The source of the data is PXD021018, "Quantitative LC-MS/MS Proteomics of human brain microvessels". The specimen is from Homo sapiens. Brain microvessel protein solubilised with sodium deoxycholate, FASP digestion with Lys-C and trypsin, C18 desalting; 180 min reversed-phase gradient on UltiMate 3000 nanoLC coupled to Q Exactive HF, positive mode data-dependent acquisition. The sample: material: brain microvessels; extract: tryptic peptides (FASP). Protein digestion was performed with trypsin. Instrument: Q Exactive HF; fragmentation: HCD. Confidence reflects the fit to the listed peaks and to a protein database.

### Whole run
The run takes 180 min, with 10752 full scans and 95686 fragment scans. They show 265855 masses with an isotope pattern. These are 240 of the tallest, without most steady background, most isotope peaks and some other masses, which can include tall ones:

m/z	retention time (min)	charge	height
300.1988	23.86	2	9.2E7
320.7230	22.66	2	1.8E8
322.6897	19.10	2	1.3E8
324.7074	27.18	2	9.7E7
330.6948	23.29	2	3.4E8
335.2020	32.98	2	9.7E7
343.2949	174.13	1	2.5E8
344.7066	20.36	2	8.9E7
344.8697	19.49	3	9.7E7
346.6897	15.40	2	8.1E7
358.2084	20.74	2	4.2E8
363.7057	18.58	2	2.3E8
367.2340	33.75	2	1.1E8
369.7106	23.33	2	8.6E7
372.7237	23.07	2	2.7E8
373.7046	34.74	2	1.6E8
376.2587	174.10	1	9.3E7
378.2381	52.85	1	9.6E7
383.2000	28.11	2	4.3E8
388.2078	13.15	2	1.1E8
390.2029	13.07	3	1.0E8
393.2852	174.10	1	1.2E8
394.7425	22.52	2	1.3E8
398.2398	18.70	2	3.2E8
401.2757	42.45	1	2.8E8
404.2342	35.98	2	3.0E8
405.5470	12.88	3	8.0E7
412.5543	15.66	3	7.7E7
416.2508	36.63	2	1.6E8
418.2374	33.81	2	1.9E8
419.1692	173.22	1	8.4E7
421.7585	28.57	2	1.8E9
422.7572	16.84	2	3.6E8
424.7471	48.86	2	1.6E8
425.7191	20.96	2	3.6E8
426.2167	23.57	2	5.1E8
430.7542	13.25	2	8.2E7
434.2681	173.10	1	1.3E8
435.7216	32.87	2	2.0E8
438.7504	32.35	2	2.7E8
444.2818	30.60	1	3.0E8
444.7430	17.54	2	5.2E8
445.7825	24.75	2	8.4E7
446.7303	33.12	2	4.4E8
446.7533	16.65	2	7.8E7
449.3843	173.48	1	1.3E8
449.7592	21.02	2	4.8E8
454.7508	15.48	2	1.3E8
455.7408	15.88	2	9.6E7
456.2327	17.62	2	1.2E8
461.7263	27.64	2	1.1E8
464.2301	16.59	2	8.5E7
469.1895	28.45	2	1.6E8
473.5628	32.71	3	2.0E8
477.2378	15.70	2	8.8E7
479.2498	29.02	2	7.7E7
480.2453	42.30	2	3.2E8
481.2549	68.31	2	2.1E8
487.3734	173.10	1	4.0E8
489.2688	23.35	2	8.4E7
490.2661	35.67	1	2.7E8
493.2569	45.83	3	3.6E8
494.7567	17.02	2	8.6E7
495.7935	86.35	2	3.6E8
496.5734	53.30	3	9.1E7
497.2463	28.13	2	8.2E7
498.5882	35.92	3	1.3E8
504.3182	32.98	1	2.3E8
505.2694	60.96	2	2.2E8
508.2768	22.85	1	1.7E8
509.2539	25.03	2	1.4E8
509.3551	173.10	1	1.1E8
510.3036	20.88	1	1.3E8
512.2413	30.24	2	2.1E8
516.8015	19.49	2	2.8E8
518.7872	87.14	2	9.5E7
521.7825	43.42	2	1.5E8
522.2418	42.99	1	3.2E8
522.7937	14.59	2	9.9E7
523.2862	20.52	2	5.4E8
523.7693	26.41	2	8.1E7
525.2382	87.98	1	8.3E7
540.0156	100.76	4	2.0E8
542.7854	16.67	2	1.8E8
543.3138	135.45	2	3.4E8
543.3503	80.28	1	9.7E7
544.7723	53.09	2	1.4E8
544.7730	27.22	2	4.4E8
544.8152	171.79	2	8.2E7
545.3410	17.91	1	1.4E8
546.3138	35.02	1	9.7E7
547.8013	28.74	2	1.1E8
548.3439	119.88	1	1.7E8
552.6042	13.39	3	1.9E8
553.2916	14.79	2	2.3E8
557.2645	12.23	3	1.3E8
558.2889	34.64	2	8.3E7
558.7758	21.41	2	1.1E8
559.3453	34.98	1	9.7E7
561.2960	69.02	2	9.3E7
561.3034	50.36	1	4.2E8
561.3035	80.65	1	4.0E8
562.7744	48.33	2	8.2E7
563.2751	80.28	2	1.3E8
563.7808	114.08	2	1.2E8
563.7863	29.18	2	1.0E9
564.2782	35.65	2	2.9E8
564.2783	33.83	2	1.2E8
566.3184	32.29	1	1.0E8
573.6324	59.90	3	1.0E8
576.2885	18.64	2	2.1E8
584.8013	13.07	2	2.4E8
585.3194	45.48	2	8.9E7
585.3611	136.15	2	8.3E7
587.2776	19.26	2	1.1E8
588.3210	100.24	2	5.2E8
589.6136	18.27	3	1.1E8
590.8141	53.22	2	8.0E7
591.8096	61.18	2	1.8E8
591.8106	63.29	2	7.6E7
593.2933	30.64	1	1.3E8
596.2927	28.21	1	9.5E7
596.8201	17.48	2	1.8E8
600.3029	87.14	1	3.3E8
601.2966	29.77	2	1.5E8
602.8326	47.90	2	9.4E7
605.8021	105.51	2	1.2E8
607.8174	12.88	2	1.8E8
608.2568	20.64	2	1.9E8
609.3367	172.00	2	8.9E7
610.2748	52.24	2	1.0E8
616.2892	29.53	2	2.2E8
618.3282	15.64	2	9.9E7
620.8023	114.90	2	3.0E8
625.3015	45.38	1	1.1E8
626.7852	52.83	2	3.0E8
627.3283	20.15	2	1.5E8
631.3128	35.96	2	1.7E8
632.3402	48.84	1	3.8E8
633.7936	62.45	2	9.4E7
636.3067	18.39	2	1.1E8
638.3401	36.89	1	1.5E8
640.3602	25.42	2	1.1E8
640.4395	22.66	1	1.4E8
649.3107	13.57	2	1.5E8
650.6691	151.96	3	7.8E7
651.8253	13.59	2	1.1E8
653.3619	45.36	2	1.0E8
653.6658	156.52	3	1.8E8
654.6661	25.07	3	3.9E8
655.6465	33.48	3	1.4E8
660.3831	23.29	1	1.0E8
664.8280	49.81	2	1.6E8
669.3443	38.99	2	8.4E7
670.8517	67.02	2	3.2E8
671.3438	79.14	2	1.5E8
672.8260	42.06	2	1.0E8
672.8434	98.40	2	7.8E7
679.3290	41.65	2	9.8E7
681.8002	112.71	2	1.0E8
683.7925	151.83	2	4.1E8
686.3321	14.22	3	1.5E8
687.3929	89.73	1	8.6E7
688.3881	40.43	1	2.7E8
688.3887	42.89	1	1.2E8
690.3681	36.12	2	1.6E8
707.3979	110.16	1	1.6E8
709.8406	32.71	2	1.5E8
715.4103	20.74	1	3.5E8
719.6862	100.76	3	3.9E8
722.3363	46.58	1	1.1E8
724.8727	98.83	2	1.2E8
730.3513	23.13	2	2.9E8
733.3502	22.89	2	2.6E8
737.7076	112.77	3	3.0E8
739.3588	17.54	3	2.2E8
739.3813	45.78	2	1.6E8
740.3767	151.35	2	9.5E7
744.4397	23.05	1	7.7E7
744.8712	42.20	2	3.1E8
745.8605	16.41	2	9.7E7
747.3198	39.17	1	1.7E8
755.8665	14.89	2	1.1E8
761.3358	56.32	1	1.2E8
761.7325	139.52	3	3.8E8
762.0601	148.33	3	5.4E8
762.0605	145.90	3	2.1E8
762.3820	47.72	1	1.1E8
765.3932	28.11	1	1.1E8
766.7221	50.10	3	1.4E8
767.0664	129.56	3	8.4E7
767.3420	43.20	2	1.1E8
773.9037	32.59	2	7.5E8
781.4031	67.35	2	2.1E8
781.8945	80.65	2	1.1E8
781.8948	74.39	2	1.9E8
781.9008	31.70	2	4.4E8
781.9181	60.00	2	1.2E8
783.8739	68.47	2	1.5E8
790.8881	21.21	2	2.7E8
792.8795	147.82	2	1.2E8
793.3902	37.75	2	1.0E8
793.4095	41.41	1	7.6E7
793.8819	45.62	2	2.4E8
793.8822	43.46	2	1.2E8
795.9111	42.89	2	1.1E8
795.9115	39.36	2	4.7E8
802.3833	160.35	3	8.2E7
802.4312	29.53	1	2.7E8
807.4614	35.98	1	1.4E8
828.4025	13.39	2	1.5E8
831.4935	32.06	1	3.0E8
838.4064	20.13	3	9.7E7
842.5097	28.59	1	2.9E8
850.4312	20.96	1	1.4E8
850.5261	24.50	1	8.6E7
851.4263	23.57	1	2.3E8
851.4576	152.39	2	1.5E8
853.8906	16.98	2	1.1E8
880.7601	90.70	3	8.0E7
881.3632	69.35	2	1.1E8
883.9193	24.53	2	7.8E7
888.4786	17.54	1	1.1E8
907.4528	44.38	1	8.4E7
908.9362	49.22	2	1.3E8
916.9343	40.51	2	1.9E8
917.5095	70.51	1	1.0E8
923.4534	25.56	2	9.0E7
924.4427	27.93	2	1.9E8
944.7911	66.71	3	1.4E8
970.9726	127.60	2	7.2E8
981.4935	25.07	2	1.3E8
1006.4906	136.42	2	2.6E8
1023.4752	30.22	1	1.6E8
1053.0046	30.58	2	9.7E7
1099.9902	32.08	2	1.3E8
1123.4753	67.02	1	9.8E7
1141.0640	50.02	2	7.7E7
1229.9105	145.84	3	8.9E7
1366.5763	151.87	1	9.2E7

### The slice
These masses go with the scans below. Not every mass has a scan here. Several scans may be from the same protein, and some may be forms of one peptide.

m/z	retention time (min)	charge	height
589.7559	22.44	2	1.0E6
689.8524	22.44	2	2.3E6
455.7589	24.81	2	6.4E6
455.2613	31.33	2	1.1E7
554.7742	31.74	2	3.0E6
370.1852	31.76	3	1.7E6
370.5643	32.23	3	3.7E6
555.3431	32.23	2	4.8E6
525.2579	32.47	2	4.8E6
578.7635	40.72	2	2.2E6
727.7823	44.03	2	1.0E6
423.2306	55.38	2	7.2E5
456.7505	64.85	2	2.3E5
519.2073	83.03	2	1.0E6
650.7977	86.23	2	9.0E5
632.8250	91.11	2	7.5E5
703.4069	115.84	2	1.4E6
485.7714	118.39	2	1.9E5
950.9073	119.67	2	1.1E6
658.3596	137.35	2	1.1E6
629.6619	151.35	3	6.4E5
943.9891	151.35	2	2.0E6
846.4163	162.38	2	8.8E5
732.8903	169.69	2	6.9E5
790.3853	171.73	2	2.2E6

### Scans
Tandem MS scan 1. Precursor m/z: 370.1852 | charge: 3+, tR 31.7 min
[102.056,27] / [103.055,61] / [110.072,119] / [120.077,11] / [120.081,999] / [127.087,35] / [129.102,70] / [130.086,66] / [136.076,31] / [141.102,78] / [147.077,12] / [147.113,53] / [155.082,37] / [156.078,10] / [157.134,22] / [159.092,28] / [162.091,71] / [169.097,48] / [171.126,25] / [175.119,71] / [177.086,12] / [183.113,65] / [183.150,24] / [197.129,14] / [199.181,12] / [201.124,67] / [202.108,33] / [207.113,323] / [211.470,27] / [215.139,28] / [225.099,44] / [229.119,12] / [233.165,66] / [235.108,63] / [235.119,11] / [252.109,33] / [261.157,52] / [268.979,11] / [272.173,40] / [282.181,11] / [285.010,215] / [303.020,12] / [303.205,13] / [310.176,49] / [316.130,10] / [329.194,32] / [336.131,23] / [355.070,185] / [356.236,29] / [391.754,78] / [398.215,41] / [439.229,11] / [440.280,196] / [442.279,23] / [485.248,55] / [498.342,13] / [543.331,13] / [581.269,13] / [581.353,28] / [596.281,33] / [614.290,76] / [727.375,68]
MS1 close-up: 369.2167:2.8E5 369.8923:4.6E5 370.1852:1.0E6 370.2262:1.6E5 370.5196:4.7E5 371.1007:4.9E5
Sequences that fit:
1. FSFLESHNK (very high)
Peaks accounted for: E immonium 102.056, H immonium 110.072, F immonium 120.081, y1-H2O 129.102, y1-NH3 130.086, y1 147.113, a2 207.113, int SH 225.099, b2 235.108, int HN 252.109, y2 261.157, y3 398.215, y4 485.248, y5-H2O 596.281, y5 614.290, y6 727.375

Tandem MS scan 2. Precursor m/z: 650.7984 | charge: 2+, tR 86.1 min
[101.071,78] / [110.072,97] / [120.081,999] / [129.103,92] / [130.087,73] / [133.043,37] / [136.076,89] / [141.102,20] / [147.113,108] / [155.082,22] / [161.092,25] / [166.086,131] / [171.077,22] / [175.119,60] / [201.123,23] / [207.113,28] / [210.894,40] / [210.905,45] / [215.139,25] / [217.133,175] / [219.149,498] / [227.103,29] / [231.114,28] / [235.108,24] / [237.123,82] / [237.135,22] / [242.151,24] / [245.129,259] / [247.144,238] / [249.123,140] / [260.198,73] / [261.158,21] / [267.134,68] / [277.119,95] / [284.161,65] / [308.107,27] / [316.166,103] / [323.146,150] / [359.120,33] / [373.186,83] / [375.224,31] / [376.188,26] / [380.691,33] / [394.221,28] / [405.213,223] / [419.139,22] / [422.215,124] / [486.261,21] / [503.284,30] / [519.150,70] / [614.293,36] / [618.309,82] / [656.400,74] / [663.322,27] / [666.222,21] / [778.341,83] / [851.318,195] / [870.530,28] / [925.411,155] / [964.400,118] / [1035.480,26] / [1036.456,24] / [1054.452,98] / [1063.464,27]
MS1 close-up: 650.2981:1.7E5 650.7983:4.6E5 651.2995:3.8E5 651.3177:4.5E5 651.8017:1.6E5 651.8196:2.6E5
Sequences that fit:
1. VFEFC(cam)DQDLK (very high)
Peaks accounted for: Q immonium 101.071, F immonium 120.081, y1-H2O 129.103, y1-NH3 130.087, C(cam) immonium 133.043, y1 147.113, a2 219.149, b2 247.144, int FE-CO 249.123, y2 260.198, int FE 277.119, int FC(cam) 308.107, int DQD 359.120, y3 375.224, b3 376.188, y4-NH3 486.261, y4 503.284, int C(cam)DQD 519.150, y5 618.309, y6 778.341, y7 925.411, y8 1054.452

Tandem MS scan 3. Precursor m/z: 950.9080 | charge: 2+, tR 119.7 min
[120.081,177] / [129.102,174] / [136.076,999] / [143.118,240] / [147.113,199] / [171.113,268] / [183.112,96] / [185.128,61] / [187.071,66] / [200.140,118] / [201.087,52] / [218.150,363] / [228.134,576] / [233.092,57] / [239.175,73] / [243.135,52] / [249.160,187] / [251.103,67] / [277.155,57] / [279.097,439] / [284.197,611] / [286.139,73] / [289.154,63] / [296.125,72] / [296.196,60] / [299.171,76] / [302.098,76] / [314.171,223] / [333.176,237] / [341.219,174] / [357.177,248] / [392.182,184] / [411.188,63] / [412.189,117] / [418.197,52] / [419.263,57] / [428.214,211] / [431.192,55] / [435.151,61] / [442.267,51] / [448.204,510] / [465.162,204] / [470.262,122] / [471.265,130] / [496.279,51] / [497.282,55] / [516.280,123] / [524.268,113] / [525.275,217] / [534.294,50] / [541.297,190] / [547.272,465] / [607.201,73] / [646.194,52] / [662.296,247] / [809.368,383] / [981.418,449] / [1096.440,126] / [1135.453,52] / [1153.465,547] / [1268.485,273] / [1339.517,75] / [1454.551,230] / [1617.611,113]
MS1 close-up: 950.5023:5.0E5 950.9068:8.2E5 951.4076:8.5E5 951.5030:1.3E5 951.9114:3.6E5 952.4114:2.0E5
Sequences that fit:
1. LGIYDADGDGDFDVDDAK (very high)
Peaks accounted for: F immonium 120.081, y1-H2O 129.102, Y immonium 136.076, a2 143.118, y1 147.113, b2 171.113, int DA 187.071, y2-H2O 200.140, y2 218.150, int IY-CO 249.160, int YD-CO 251.103, int IY 277.155, int YD 279.097, b3 284.197, int DAD 302.098, y3 333.176, int IYD 392.182, int DGDF 435.151, y4 448.204, int YDAD 465.162, y5 547.272, y6 662.296, y7 809.368, y9 981.418, y10 1096.440, y11-H2O 1135.453, y11 1153.465, y12 1268.485, y13 1339.517, y14 1454.551, y15 1617.611

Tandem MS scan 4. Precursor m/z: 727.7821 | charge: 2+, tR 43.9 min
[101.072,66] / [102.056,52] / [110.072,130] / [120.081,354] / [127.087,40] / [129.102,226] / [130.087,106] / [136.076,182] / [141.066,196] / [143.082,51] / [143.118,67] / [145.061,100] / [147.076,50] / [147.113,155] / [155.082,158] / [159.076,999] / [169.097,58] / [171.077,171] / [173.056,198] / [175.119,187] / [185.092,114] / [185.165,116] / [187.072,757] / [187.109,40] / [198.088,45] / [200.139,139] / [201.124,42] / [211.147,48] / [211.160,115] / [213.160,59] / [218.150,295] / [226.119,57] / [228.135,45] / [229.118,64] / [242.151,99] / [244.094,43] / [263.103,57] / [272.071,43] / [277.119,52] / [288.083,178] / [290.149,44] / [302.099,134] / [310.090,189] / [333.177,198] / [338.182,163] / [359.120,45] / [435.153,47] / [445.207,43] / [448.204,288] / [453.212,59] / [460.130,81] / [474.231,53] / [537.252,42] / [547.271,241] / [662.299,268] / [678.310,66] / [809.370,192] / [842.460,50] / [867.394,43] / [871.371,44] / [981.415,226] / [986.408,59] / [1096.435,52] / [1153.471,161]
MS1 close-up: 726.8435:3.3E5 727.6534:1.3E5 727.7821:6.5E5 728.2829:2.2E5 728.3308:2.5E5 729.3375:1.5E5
Relative to scan 3, this peptide measures about 446.25 Da lighter. The peaks in common include scan 3's y3, y4, y5, y6, y7, y9, y10 and y11.
Sequences that fit:
1. DADGDGDFDVDDAK (very high)
Peaks accounted for: F immonium 120.081, y1-H2O 129.102, y1-NH3 130.087, int DG-CO 145.061, y1 147.113, a2 159.076, int DG 173.056, b2 187.072, y2-H2O 200.139, y2-NH3 201.124, y2 218.150, int ADG 244.094, int DF 263.103, int DGD 288.083, b3 302.099, y3 333.177, b4 359.120, int DGDF 435.153, y4 448.204, y5 547.271, y6 662.299, y7 809.370, y9 981.415, y10 1096.435, y11 1153.471

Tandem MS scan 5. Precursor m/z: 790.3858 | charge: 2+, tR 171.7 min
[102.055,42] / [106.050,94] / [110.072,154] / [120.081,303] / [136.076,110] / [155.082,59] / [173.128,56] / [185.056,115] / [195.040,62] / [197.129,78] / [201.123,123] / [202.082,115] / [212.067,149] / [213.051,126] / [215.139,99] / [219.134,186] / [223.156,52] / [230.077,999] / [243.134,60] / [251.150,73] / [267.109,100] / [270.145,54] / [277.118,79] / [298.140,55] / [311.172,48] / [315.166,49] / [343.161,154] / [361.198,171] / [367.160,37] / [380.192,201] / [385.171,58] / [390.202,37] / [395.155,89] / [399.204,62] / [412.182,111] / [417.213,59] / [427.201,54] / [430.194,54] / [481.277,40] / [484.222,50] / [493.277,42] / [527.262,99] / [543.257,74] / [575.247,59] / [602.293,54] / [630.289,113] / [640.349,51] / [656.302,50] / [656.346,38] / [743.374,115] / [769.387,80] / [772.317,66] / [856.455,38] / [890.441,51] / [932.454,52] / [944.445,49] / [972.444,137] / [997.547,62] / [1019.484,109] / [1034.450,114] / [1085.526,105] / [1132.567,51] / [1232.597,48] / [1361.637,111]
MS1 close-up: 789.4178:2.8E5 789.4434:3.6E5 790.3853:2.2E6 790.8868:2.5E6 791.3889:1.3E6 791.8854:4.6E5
Sequences that fit:
1. DNLSYIEHIFEIS (very high)
Peaks accounted for: E immonium 102.055, y1 106.050, H immonium 110.072, F immonium 120.081, Y immonium 136.076, y2-H2O 201.123, a2 202.082, b2-H2O 212.067, b2-NH3 213.051, int IE-CO 215.139, y2 219.134, int HI-CO 223.156, b2 230.077, int IE 243.134, int HI 251.150, int EH 267.109, int FE 277.118, a3 315.166, b3 343.161, int IEH 380.192, int IFE 390.202, b4-H2O 412.182, b4 430.194, int IEHI 493.277, int EHIF 527.262, int YIEH 543.257, b5-H2O 575.247, a8 944.445, b8 972.444, b9 1085.526, y9-H2O 1132.567, b10 1232.597, b11 1361.637

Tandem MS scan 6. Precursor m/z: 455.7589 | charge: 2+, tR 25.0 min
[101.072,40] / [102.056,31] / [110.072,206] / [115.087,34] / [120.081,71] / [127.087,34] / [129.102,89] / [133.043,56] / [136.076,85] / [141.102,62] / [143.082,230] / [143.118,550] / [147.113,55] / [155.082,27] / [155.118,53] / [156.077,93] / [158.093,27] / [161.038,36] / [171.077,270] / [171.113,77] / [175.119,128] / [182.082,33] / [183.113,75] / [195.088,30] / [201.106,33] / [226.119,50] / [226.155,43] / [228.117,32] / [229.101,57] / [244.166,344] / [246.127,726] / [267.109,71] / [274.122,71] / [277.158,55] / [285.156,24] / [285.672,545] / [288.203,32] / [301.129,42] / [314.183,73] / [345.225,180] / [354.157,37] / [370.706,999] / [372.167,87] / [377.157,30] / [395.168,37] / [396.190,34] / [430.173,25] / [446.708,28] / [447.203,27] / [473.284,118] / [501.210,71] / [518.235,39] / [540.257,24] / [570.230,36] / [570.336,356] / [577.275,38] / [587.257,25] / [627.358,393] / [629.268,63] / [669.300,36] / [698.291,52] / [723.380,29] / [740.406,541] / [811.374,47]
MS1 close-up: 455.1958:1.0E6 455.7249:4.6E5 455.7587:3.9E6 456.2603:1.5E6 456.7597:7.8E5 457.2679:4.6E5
Sequences that fit:
1. GLP(ox)GPQGLR (high)
Peaks accounted for: Q immonium 101.072, int GP-CO 127.087, int P(ox)G-CO 143.082, a2 143.118, int GP 155.082, y1-NH3 158.093, int P(ox)G 171.077, b2 171.113, y1 175.119, int PQ 226.119, y5-NH3 2+ 277.158, y5 2+ 285.672, y2 288.203, y6 2+ 314.183, y3 345.225, y7 2+ 370.706, int P(ox)GPQ 396.190, y4 473.284, y5 570.336, y6 627.358, y7-NH3 723.380, y7 740.406

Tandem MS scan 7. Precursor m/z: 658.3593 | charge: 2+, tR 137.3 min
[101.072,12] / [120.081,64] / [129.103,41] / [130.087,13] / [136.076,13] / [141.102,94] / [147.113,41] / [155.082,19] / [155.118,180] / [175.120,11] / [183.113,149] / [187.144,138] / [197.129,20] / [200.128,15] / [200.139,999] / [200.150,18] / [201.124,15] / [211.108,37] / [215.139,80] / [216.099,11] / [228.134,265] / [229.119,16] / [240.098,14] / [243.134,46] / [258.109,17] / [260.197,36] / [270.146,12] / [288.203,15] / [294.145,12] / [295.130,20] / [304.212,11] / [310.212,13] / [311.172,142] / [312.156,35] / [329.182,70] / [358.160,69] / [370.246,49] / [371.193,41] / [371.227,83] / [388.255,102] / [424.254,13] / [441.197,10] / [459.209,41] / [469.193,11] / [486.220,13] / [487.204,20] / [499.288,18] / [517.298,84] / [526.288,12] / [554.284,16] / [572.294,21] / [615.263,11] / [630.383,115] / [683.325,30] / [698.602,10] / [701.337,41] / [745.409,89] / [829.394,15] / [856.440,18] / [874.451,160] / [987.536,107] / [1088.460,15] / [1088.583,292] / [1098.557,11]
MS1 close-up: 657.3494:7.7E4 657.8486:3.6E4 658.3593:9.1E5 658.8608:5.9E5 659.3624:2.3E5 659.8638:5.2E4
Sequences that fit:
1. NITLEDLEQLK (very high)
Peaks accounted for: Q immonium 101.072, y1-H2O 129.103, y1-NH3 130.087, y1 147.113, int IT-CO 187.144, int IT-H2O 197.129, a2 200.139, int DL-CO 201.124, b2-NH3 211.108, int IT 215.139, b2 228.134, int DL 229.119, int EQ-H2O 240.098, int LE 243.134, int EQ 258.109, y2 260.197, b3-H2O 311.172, b3-NH3 312.156, b3 329.182, int LED 358.160, y3-H2O 370.246, int LEQ 371.193, y3-NH3 371.227, y3 388.255, b4-H2O 424.254, int TLED 459.209, int DLEQ 486.220, int EDLE 487.204, y4-H2O 499.288, y4 517.298, b5-NH3 554.284, y5 630.383, y6 745.409, y7-H2O 856.440, y7 874.451, y8 987.536, y9 1088.583

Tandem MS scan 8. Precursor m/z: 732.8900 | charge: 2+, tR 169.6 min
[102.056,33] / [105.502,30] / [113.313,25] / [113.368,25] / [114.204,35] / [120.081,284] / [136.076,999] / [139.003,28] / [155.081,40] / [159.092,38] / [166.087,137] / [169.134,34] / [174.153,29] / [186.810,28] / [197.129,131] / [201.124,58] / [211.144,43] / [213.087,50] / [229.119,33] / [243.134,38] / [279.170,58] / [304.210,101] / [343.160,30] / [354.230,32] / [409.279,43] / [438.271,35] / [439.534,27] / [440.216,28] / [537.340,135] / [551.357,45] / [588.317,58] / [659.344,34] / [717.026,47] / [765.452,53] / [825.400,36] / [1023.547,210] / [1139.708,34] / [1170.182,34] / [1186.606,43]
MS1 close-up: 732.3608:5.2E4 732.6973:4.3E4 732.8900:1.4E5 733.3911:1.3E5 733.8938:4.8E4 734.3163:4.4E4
Sequences that fit:
1. VPVLQLDSGNYLF (very high)
Peaks accounted for: F immonium 120.081, Y immonium 136.076, y1 166.087, a2 169.134, b2 197.129, int LD-CO 201.124, int LD 229.119, y2 279.170, b4 409.279, int PVLQ 438.271, b5 537.340, int PVLQL 551.357, b7 765.452, b10 1023.547, b11 1186.606

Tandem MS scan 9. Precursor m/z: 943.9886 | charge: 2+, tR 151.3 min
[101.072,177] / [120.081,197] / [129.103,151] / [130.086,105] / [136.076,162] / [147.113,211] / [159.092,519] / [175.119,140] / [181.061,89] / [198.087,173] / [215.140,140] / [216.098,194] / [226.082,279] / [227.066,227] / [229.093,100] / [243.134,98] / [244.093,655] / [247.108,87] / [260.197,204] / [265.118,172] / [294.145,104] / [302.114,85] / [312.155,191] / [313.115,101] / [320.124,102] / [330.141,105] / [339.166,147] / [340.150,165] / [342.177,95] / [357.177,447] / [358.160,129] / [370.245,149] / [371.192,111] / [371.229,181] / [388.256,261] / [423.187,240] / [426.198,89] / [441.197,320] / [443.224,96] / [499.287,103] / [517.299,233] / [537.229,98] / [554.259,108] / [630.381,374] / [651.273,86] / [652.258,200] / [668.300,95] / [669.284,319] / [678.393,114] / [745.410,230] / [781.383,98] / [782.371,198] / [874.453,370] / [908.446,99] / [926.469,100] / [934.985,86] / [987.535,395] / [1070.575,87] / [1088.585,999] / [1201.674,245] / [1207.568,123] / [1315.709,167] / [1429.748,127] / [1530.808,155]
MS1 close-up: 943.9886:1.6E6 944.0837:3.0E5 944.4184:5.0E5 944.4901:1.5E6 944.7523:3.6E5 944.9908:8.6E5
Compared with scan 7, the neutral mass is about 571.26 Da heavier. Recurring here: scan 7's y2, y3, y4, y5, y6, y7, y8 and y9.
Sequences that fit:
1. QDLTNNITLEDLEQLK (very high)
Peaks accounted for: a1 101.072, y1-H2O 129.103, y1-NH3 130.086, y1 147.113, int LT 215.140, a2 216.098, b2-H2O 226.082, b2-NH3 227.066, int NN 229.093, int LE 243.134, b2 244.093, y2 260.197, int TNN 330.141, b3-H2O 339.166, b3-NH3 340.150, int NNI 342.177, b3 357.177, int LED 358.160, y3-H2O 370.245, int LEQ 371.192, y3-NH3 371.229, y3 388.256, b4-NH3 441.197, int LTNN 443.224, y4-H2O 499.287, y4 517.299, b5-H2O 554.259, y5 630.381, b6-H2O 668.300, b6-NH3 669.284, y6 745.410, b7-H2O 781.383, b7-NH3 782.371, y7 874.453, prec-H2O 2+ 934.985, y8 987.535, y9-H2O 1070.575, y9 1088.585, y10 1201.674, y11 1315.709, y12 1429.748, y13 1530.808

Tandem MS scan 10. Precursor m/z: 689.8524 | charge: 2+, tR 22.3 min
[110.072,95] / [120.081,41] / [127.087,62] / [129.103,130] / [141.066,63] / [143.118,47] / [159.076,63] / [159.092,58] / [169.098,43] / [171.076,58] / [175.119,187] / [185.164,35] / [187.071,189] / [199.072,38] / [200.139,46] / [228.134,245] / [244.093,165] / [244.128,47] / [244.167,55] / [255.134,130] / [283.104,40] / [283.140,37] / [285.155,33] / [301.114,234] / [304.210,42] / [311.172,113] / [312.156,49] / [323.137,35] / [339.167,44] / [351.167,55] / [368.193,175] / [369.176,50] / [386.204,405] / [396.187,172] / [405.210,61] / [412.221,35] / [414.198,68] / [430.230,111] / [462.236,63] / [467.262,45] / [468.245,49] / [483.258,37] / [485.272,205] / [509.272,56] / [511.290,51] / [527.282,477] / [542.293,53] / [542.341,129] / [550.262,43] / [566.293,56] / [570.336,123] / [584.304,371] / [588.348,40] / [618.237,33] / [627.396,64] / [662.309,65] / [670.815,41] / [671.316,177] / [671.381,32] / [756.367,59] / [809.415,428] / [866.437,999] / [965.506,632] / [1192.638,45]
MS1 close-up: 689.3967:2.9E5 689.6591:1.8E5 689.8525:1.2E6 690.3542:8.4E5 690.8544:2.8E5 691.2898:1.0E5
Sequences that fit:
1. GEGGIVGPQGPP(ox)GP(ox)K (low)
2. GEGGIVGPQGP(ox)P(ox)GPK (very low)
Positional isomers that this scan does not fully resolve.
Fragments explained for the leading candidate: y1-H2O 129.103, a2 159.076, int P(ox)G 171.076, b2 187.071, int GGI 228.134, b3 244.093, b4-H2O 283.104, int GPQ 283.140, b4 301.114, a5 386.204, b5-H2O 396.187, y8 2+ 405.210, y4-H2O 412.221, b5 414.198, y4 430.230, y10 2+ 483.258, y5 527.282, int PQGPP(ox)G 550.262, y6 584.304, y8 809.415, y9 866.437, y10 965.506, y13 1192.638

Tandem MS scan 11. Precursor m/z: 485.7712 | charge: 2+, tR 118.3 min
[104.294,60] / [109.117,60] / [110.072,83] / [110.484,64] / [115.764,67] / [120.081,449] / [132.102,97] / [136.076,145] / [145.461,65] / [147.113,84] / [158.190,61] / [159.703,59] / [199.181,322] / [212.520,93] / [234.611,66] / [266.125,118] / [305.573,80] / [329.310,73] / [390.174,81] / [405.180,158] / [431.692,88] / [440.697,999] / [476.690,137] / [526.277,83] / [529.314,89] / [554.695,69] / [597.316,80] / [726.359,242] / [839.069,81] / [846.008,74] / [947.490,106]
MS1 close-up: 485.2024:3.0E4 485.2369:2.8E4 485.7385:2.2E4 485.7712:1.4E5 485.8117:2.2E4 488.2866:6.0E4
Sequences that fit:
1. HQFLAEIL (very high)
Peaks accounted for: H immonium 110.072, F immonium 120.081, y1 132.102, b2 266.125, b4 526.277, b5 597.316, b6 726.359

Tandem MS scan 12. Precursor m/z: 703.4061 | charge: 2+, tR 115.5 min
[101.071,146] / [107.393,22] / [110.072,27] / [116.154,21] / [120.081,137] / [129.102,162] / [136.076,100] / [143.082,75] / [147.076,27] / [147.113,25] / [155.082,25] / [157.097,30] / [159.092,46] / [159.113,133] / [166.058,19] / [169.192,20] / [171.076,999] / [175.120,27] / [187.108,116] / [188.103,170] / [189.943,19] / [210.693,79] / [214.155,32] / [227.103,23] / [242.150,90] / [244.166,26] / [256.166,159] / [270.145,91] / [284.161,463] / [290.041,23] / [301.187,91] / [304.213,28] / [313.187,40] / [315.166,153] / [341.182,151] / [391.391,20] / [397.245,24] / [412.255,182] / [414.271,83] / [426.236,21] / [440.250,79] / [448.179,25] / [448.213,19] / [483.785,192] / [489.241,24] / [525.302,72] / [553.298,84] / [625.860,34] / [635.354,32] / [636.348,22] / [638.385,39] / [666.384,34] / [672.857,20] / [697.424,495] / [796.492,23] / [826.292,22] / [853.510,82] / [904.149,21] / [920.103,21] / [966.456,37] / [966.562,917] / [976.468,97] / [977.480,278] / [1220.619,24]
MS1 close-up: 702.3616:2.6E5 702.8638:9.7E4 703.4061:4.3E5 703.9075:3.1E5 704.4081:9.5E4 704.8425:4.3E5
Sequences that fit:
1. GVP(ox)GLP(ox)GVP(ox)GLLGPK (moderate)
Peaks accounted for: a2 129.102, int P(ox)G-CO 143.082, y1 147.113, int GP 155.082, b2 157.097, int P(ox)G 171.076, a3 242.150, y2 244.166, b3 270.145, y3-NH3 284.161, y3 301.187, int GLP(ox)G 341.182, y4-NH3 397.245, a5 412.255, y4 414.271, b5 440.250, y10 2+ 483.785, a6 525.302, b6 553.298, y14-NH3 2+ 666.384, y7 697.424, y8 796.492, y9 853.510, y10 966.562

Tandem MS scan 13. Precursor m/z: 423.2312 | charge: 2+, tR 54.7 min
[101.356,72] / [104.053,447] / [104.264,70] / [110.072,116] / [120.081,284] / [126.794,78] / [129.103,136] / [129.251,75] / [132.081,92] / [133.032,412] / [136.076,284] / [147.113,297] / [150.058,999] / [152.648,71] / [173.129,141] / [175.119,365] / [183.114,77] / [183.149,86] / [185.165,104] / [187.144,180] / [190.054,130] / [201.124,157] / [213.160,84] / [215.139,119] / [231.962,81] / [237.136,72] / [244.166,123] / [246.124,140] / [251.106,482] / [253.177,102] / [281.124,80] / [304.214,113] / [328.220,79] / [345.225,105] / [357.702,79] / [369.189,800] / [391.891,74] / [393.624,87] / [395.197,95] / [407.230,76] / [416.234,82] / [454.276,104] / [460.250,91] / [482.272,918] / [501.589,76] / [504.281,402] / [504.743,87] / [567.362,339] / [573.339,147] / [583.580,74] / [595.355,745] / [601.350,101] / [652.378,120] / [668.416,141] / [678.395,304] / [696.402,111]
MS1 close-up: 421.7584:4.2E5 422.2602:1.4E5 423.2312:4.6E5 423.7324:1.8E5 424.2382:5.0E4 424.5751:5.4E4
Sequences that fit:
1. RPDLLTM (high)
Peaks accounted for: M immonium 104.053, y1 150.058, int LT-CO 187.144, int LT 215.139, b2-NH3 237.136, y2 251.106, b3 369.189, a4 454.276, b4 482.272, a5 567.362, b5 595.355, b6-H2O 678.395, b6 696.402

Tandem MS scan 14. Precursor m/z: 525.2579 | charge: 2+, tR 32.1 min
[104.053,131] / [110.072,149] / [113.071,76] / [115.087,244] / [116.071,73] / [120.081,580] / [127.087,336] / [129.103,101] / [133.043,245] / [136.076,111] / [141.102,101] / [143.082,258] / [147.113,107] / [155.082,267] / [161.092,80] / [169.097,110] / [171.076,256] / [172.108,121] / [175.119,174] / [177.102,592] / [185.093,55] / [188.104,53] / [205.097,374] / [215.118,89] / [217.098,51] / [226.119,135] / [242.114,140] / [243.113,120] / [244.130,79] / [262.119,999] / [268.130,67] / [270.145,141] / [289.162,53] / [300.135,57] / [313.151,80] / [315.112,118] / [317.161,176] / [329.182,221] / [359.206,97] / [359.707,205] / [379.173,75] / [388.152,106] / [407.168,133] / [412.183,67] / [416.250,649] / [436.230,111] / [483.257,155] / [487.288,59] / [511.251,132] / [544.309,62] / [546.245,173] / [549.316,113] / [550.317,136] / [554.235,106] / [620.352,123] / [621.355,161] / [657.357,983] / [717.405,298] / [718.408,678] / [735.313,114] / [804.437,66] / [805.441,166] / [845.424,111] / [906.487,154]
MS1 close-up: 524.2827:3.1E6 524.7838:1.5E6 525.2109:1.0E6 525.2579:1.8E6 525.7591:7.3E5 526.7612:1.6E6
Sequences that fit:
1. GFGMP(ox)GAP(ox)GVK (moderate)
Peaks accounted for: M immonium 104.053, F immonium 120.081, y1-H2O 129.103, y1 147.113, a2 177.102, b2 205.097, int P(ox)GA 242.114, b3 262.119, int P(ox)GV 270.145, y7 2+ 329.182, int P(ox)GAP(ox)G 412.183, y4 416.250, y5 487.288, int P(ox)GAP(ox)GV 511.251, y6 544.309, y7 657.357, y9 845.424

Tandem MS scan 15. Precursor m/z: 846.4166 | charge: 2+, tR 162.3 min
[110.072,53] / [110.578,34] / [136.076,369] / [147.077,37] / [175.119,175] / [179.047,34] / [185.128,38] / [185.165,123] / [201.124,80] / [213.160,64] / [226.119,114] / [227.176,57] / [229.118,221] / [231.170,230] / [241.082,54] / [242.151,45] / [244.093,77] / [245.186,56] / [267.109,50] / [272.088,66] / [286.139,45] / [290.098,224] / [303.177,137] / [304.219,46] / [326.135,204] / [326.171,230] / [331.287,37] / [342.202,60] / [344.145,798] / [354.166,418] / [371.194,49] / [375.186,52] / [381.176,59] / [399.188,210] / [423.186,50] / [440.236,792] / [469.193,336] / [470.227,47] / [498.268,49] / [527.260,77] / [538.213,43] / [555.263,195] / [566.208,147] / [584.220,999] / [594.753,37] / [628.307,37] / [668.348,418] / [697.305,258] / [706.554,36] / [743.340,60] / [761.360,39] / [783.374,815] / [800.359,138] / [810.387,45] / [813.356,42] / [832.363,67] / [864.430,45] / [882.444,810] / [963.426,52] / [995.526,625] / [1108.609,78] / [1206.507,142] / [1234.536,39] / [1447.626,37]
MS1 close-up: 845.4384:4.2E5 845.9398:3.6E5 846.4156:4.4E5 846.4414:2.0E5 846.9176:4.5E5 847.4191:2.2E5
Sequences that fit:
1. HEFLTDGYQDLGAIL (high)
Peaks accounted for: H immonium 110.072, Y immonium 136.076, y2-H2O 227.176, y2 245.186, b2 267.109, b4 527.260, b10-H2O 2+ 594.753, b5 628.307, b6 743.340, b7 800.359, b8 963.426, b10 1206.507, b13 1447.626

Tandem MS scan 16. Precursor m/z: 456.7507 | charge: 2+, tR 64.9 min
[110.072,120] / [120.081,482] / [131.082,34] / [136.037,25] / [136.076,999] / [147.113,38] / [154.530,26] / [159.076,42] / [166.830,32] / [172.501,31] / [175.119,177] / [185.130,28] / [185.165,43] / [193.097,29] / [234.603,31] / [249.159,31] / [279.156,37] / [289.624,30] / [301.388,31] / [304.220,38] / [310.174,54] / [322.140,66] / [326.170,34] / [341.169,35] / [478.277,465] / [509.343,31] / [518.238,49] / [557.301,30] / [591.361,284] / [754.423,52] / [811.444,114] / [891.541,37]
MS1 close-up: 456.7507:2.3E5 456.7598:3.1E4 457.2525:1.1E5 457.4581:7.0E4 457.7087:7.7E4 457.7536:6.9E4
Sequences that fit:
1. TGYLGFVR (very high)
Peaks accounted for: F immonium 120.081, a2 131.082, Y immonium 136.076, b2 159.076, y1 175.119, b3 322.140, y4 478.277, y5 591.361, y6 754.423, y7 811.444

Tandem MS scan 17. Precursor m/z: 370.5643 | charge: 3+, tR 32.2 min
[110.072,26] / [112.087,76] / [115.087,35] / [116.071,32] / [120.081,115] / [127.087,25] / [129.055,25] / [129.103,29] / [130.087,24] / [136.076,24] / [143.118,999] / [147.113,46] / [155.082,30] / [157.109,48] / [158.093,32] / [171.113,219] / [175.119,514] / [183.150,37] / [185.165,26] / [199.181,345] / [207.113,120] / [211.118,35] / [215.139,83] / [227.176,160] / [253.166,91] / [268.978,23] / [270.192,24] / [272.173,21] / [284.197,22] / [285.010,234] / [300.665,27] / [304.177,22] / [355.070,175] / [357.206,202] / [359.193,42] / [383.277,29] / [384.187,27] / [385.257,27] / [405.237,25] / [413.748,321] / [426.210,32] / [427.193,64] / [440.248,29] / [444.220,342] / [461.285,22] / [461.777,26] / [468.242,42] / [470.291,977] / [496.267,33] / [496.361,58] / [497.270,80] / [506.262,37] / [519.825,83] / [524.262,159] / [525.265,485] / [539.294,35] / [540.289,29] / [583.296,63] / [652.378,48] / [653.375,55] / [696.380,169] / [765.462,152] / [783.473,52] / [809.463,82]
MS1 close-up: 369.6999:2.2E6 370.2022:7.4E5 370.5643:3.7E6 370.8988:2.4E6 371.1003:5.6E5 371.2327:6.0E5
Sequences that fit:
1. AVLLLRPGDR (very high)
Peaks accounted for: R-NH3 immonium 112.087, int PG-CO 127.087, a2 143.118, int PG 155.082, y1-H2O 157.109, y1-NH3 158.093, b2 171.113, y1 175.119, int LL-CO 199.181, int LL 227.176, int LR 270.192, b3 284.197, y5 2+ 300.665, y6 2+ 357.206, int LLR 383.277, y7-NH3 2+ 405.237, y7 2+ 413.748, y4-H2O 426.210, y4-NH3 427.193, y4 444.220, y8-H2O 2+ 461.285, y8-NH3 2+ 461.777, y8 2+ 470.291, int LLLR 496.361, y9 2+ 519.825, y5-NH3 583.296, y6-NH3 696.380, y7-NH3 809.463

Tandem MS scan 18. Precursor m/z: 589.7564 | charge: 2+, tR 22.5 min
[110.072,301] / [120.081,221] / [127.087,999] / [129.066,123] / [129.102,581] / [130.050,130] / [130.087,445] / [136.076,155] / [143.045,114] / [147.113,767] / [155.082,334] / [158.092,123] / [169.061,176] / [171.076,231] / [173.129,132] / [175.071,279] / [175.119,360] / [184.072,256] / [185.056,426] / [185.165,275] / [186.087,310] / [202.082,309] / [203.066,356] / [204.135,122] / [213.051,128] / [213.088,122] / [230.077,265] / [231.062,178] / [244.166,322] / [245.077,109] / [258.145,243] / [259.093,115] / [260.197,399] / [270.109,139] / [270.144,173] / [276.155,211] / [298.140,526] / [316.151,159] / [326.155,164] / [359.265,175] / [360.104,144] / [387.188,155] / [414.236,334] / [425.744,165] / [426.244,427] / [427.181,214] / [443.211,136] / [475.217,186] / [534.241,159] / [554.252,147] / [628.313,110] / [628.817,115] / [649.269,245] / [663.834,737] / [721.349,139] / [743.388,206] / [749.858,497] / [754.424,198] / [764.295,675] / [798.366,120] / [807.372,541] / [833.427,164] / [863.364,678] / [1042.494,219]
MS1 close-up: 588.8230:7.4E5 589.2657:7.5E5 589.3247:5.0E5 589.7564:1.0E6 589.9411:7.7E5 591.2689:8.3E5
Sequences that fit:
1. DSLVDDEEEK (very high)
Peaks accounted for: y1-H2O 129.102, y1-NH3 130.087, y1 147.113, a2 175.071, b2-H2O 185.056, b2 203.066, y2-H2O 258.145, y2 276.155, b3-H2O 298.140, b3 316.151, int DDE 360.104, y3-H2O 387.188, int LVDD 443.211, y4 534.241, y5 649.269, y6 764.295, y7 863.364

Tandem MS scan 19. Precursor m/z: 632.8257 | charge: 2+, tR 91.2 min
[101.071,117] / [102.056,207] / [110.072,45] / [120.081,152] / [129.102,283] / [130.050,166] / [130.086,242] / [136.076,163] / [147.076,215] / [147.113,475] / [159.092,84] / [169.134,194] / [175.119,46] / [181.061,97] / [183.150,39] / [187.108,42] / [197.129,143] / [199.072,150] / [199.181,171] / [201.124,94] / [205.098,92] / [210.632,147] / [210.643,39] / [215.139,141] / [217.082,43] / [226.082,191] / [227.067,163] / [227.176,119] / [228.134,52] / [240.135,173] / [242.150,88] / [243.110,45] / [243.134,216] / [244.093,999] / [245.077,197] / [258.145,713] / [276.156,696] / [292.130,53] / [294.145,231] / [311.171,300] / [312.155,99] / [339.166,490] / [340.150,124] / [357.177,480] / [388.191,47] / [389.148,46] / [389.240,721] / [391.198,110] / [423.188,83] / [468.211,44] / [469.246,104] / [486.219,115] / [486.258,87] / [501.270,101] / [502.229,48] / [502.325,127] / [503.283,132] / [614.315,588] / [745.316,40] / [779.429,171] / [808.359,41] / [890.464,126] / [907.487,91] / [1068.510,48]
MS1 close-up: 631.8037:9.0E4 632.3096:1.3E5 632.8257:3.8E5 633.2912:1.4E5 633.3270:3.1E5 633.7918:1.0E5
Sequences that fit:
1. EDLQNYILEK (very high)
Peaks accounted for: Q immonium 101.071, a1 102.056, y1-H2O 129.102, y1-NH3 130.086, Y immonium 136.076, y1 147.113, a2 217.082, b2-H2O 227.067, b2 245.077, y2-H2O 258.145, y2 276.156, b3-H2O 340.150, int DLQ 357.177, y3 389.240, int NYI 391.198, b4-H2O 468.211, b4 486.219, y4 502.325, b6-H2O 745.316, y6 779.429, y7-NH3 890.464, y7 907.487

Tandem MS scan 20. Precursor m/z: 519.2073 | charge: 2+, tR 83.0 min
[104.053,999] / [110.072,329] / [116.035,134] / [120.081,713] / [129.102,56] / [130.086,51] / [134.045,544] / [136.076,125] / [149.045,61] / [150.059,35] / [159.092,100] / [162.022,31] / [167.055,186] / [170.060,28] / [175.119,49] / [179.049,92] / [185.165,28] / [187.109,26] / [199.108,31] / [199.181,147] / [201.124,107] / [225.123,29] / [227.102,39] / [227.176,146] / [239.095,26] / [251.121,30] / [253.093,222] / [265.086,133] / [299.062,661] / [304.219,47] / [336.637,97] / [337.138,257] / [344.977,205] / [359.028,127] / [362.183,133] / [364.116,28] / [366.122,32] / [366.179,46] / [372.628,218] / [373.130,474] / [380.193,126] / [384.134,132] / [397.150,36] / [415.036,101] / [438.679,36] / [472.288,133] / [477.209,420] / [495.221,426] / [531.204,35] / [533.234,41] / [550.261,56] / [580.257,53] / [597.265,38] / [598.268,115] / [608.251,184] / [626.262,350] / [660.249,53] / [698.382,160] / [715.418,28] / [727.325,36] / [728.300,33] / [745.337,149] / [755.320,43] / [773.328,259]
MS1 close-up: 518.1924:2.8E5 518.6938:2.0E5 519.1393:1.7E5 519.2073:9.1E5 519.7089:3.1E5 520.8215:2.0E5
Sequences that fit:
1. ELHDMFMD (very high)
Peaks accounted for: M immonium 104.053, H immonium 110.072, y1-H2O 116.035, F immonium 120.081, y1 134.045, b2-H2O 225.123, int HD 253.093, y2 265.086, b3-H2O 362.183, int LHD 366.179, b3 380.193, int HDM 384.134, b4-H2O 477.209, b4 495.221, int HDMF 531.204, a5 598.268, b5-H2O 608.251, b5 626.262, a6 745.337, b6-H2O 755.320, b6 773.328

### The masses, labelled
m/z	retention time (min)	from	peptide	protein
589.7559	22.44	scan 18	DSLVDDEEEK	TMX4
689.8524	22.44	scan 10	GEGGIVGPQGPP(ox)GP(ox)K (uncertain)	COL8A1, if the peptide is right
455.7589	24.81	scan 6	GLP(ox)GPQGLR	COL8A1 (or a close relative)
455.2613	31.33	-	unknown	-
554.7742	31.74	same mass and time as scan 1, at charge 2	FSFLESHNK	PEA15
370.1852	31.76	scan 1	FSFLESHNK	PEA15
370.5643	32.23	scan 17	AVLLLRPGDR	COL8A1
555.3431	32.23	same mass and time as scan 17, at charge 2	AVLLLRPGDR	COL8A1
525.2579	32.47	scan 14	GFGMP(ox)GAP(ox)GVK (uncertain)	COL8A1, if the peptide is right
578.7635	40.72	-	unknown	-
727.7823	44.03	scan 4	DADGDGDFDVDDAK	ASPH
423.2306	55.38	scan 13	RPDLLTM	PEA15
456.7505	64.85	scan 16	TGYLGFVR	DIP2B
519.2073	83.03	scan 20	ELHDMFMD	STX1A (or a close relative)
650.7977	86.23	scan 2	VFEFC(cam)DQDLK	CDK5
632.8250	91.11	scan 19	EDLQNYILEK	TMX4
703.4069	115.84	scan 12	GVP(ox)GLP(ox)GVP(ox)GLLGPK (uncertain)	COL8A1, if the peptide is right
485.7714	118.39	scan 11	HQFLAEIL	DIP2B
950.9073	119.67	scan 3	LGIYDADGDGDFDVDDAK	ASPH
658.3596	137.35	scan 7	NITLEDLEQLK	PEA15
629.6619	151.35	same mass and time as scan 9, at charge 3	QDLTNNITLEDLEQLK	PEA15
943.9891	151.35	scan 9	QDLTNNITLEDLEQLK	PEA15
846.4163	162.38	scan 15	HEFLTDGYQDLGAIL	PTPRZ1
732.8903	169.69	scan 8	VPVLQLDSGNYLF	MARS1
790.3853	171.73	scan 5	DNLSYIEHIFEIS	PEA15

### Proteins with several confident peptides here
- Scans 1, 5, 7, 9 and 13: 5 peptides of Astrocytic phosphoprotein PEA-15 (PEA15, Q15121). These scans cover residues 9-24, 46-54, 58-70 and 72-78 of its 130 residues.
- Scans 3 and 4: 2 peptides of Aspartyl/asparaginyl beta-hydroxylase (ASPH, Q12797). These scans cover residues 87-104 of its 758 residues.
- Scans 6 and 17: 2 peptides of Collagen alpha-1(VIII) chain (COL8A1, P27658). These scans cover residues 229-237 and 704-713 of its 744 residues. 1 of the peptides could also come from a close relative. Scans 10, 12 and 14 may belong here too.
- Scans 11 and 16: 2 peptides of Disco-interacting protein 2 homolog B (DIP2B, Q9P265). These scans cover residues 988-995 and 1435-1442 of its 1576 residues.
- Scans 18 and 19: 2 peptides of Thioredoxin-related transmembrane protein 4 (TMX4, Q9H1E5). These scans cover residues 129-138 and 258-267 of its 349 residues.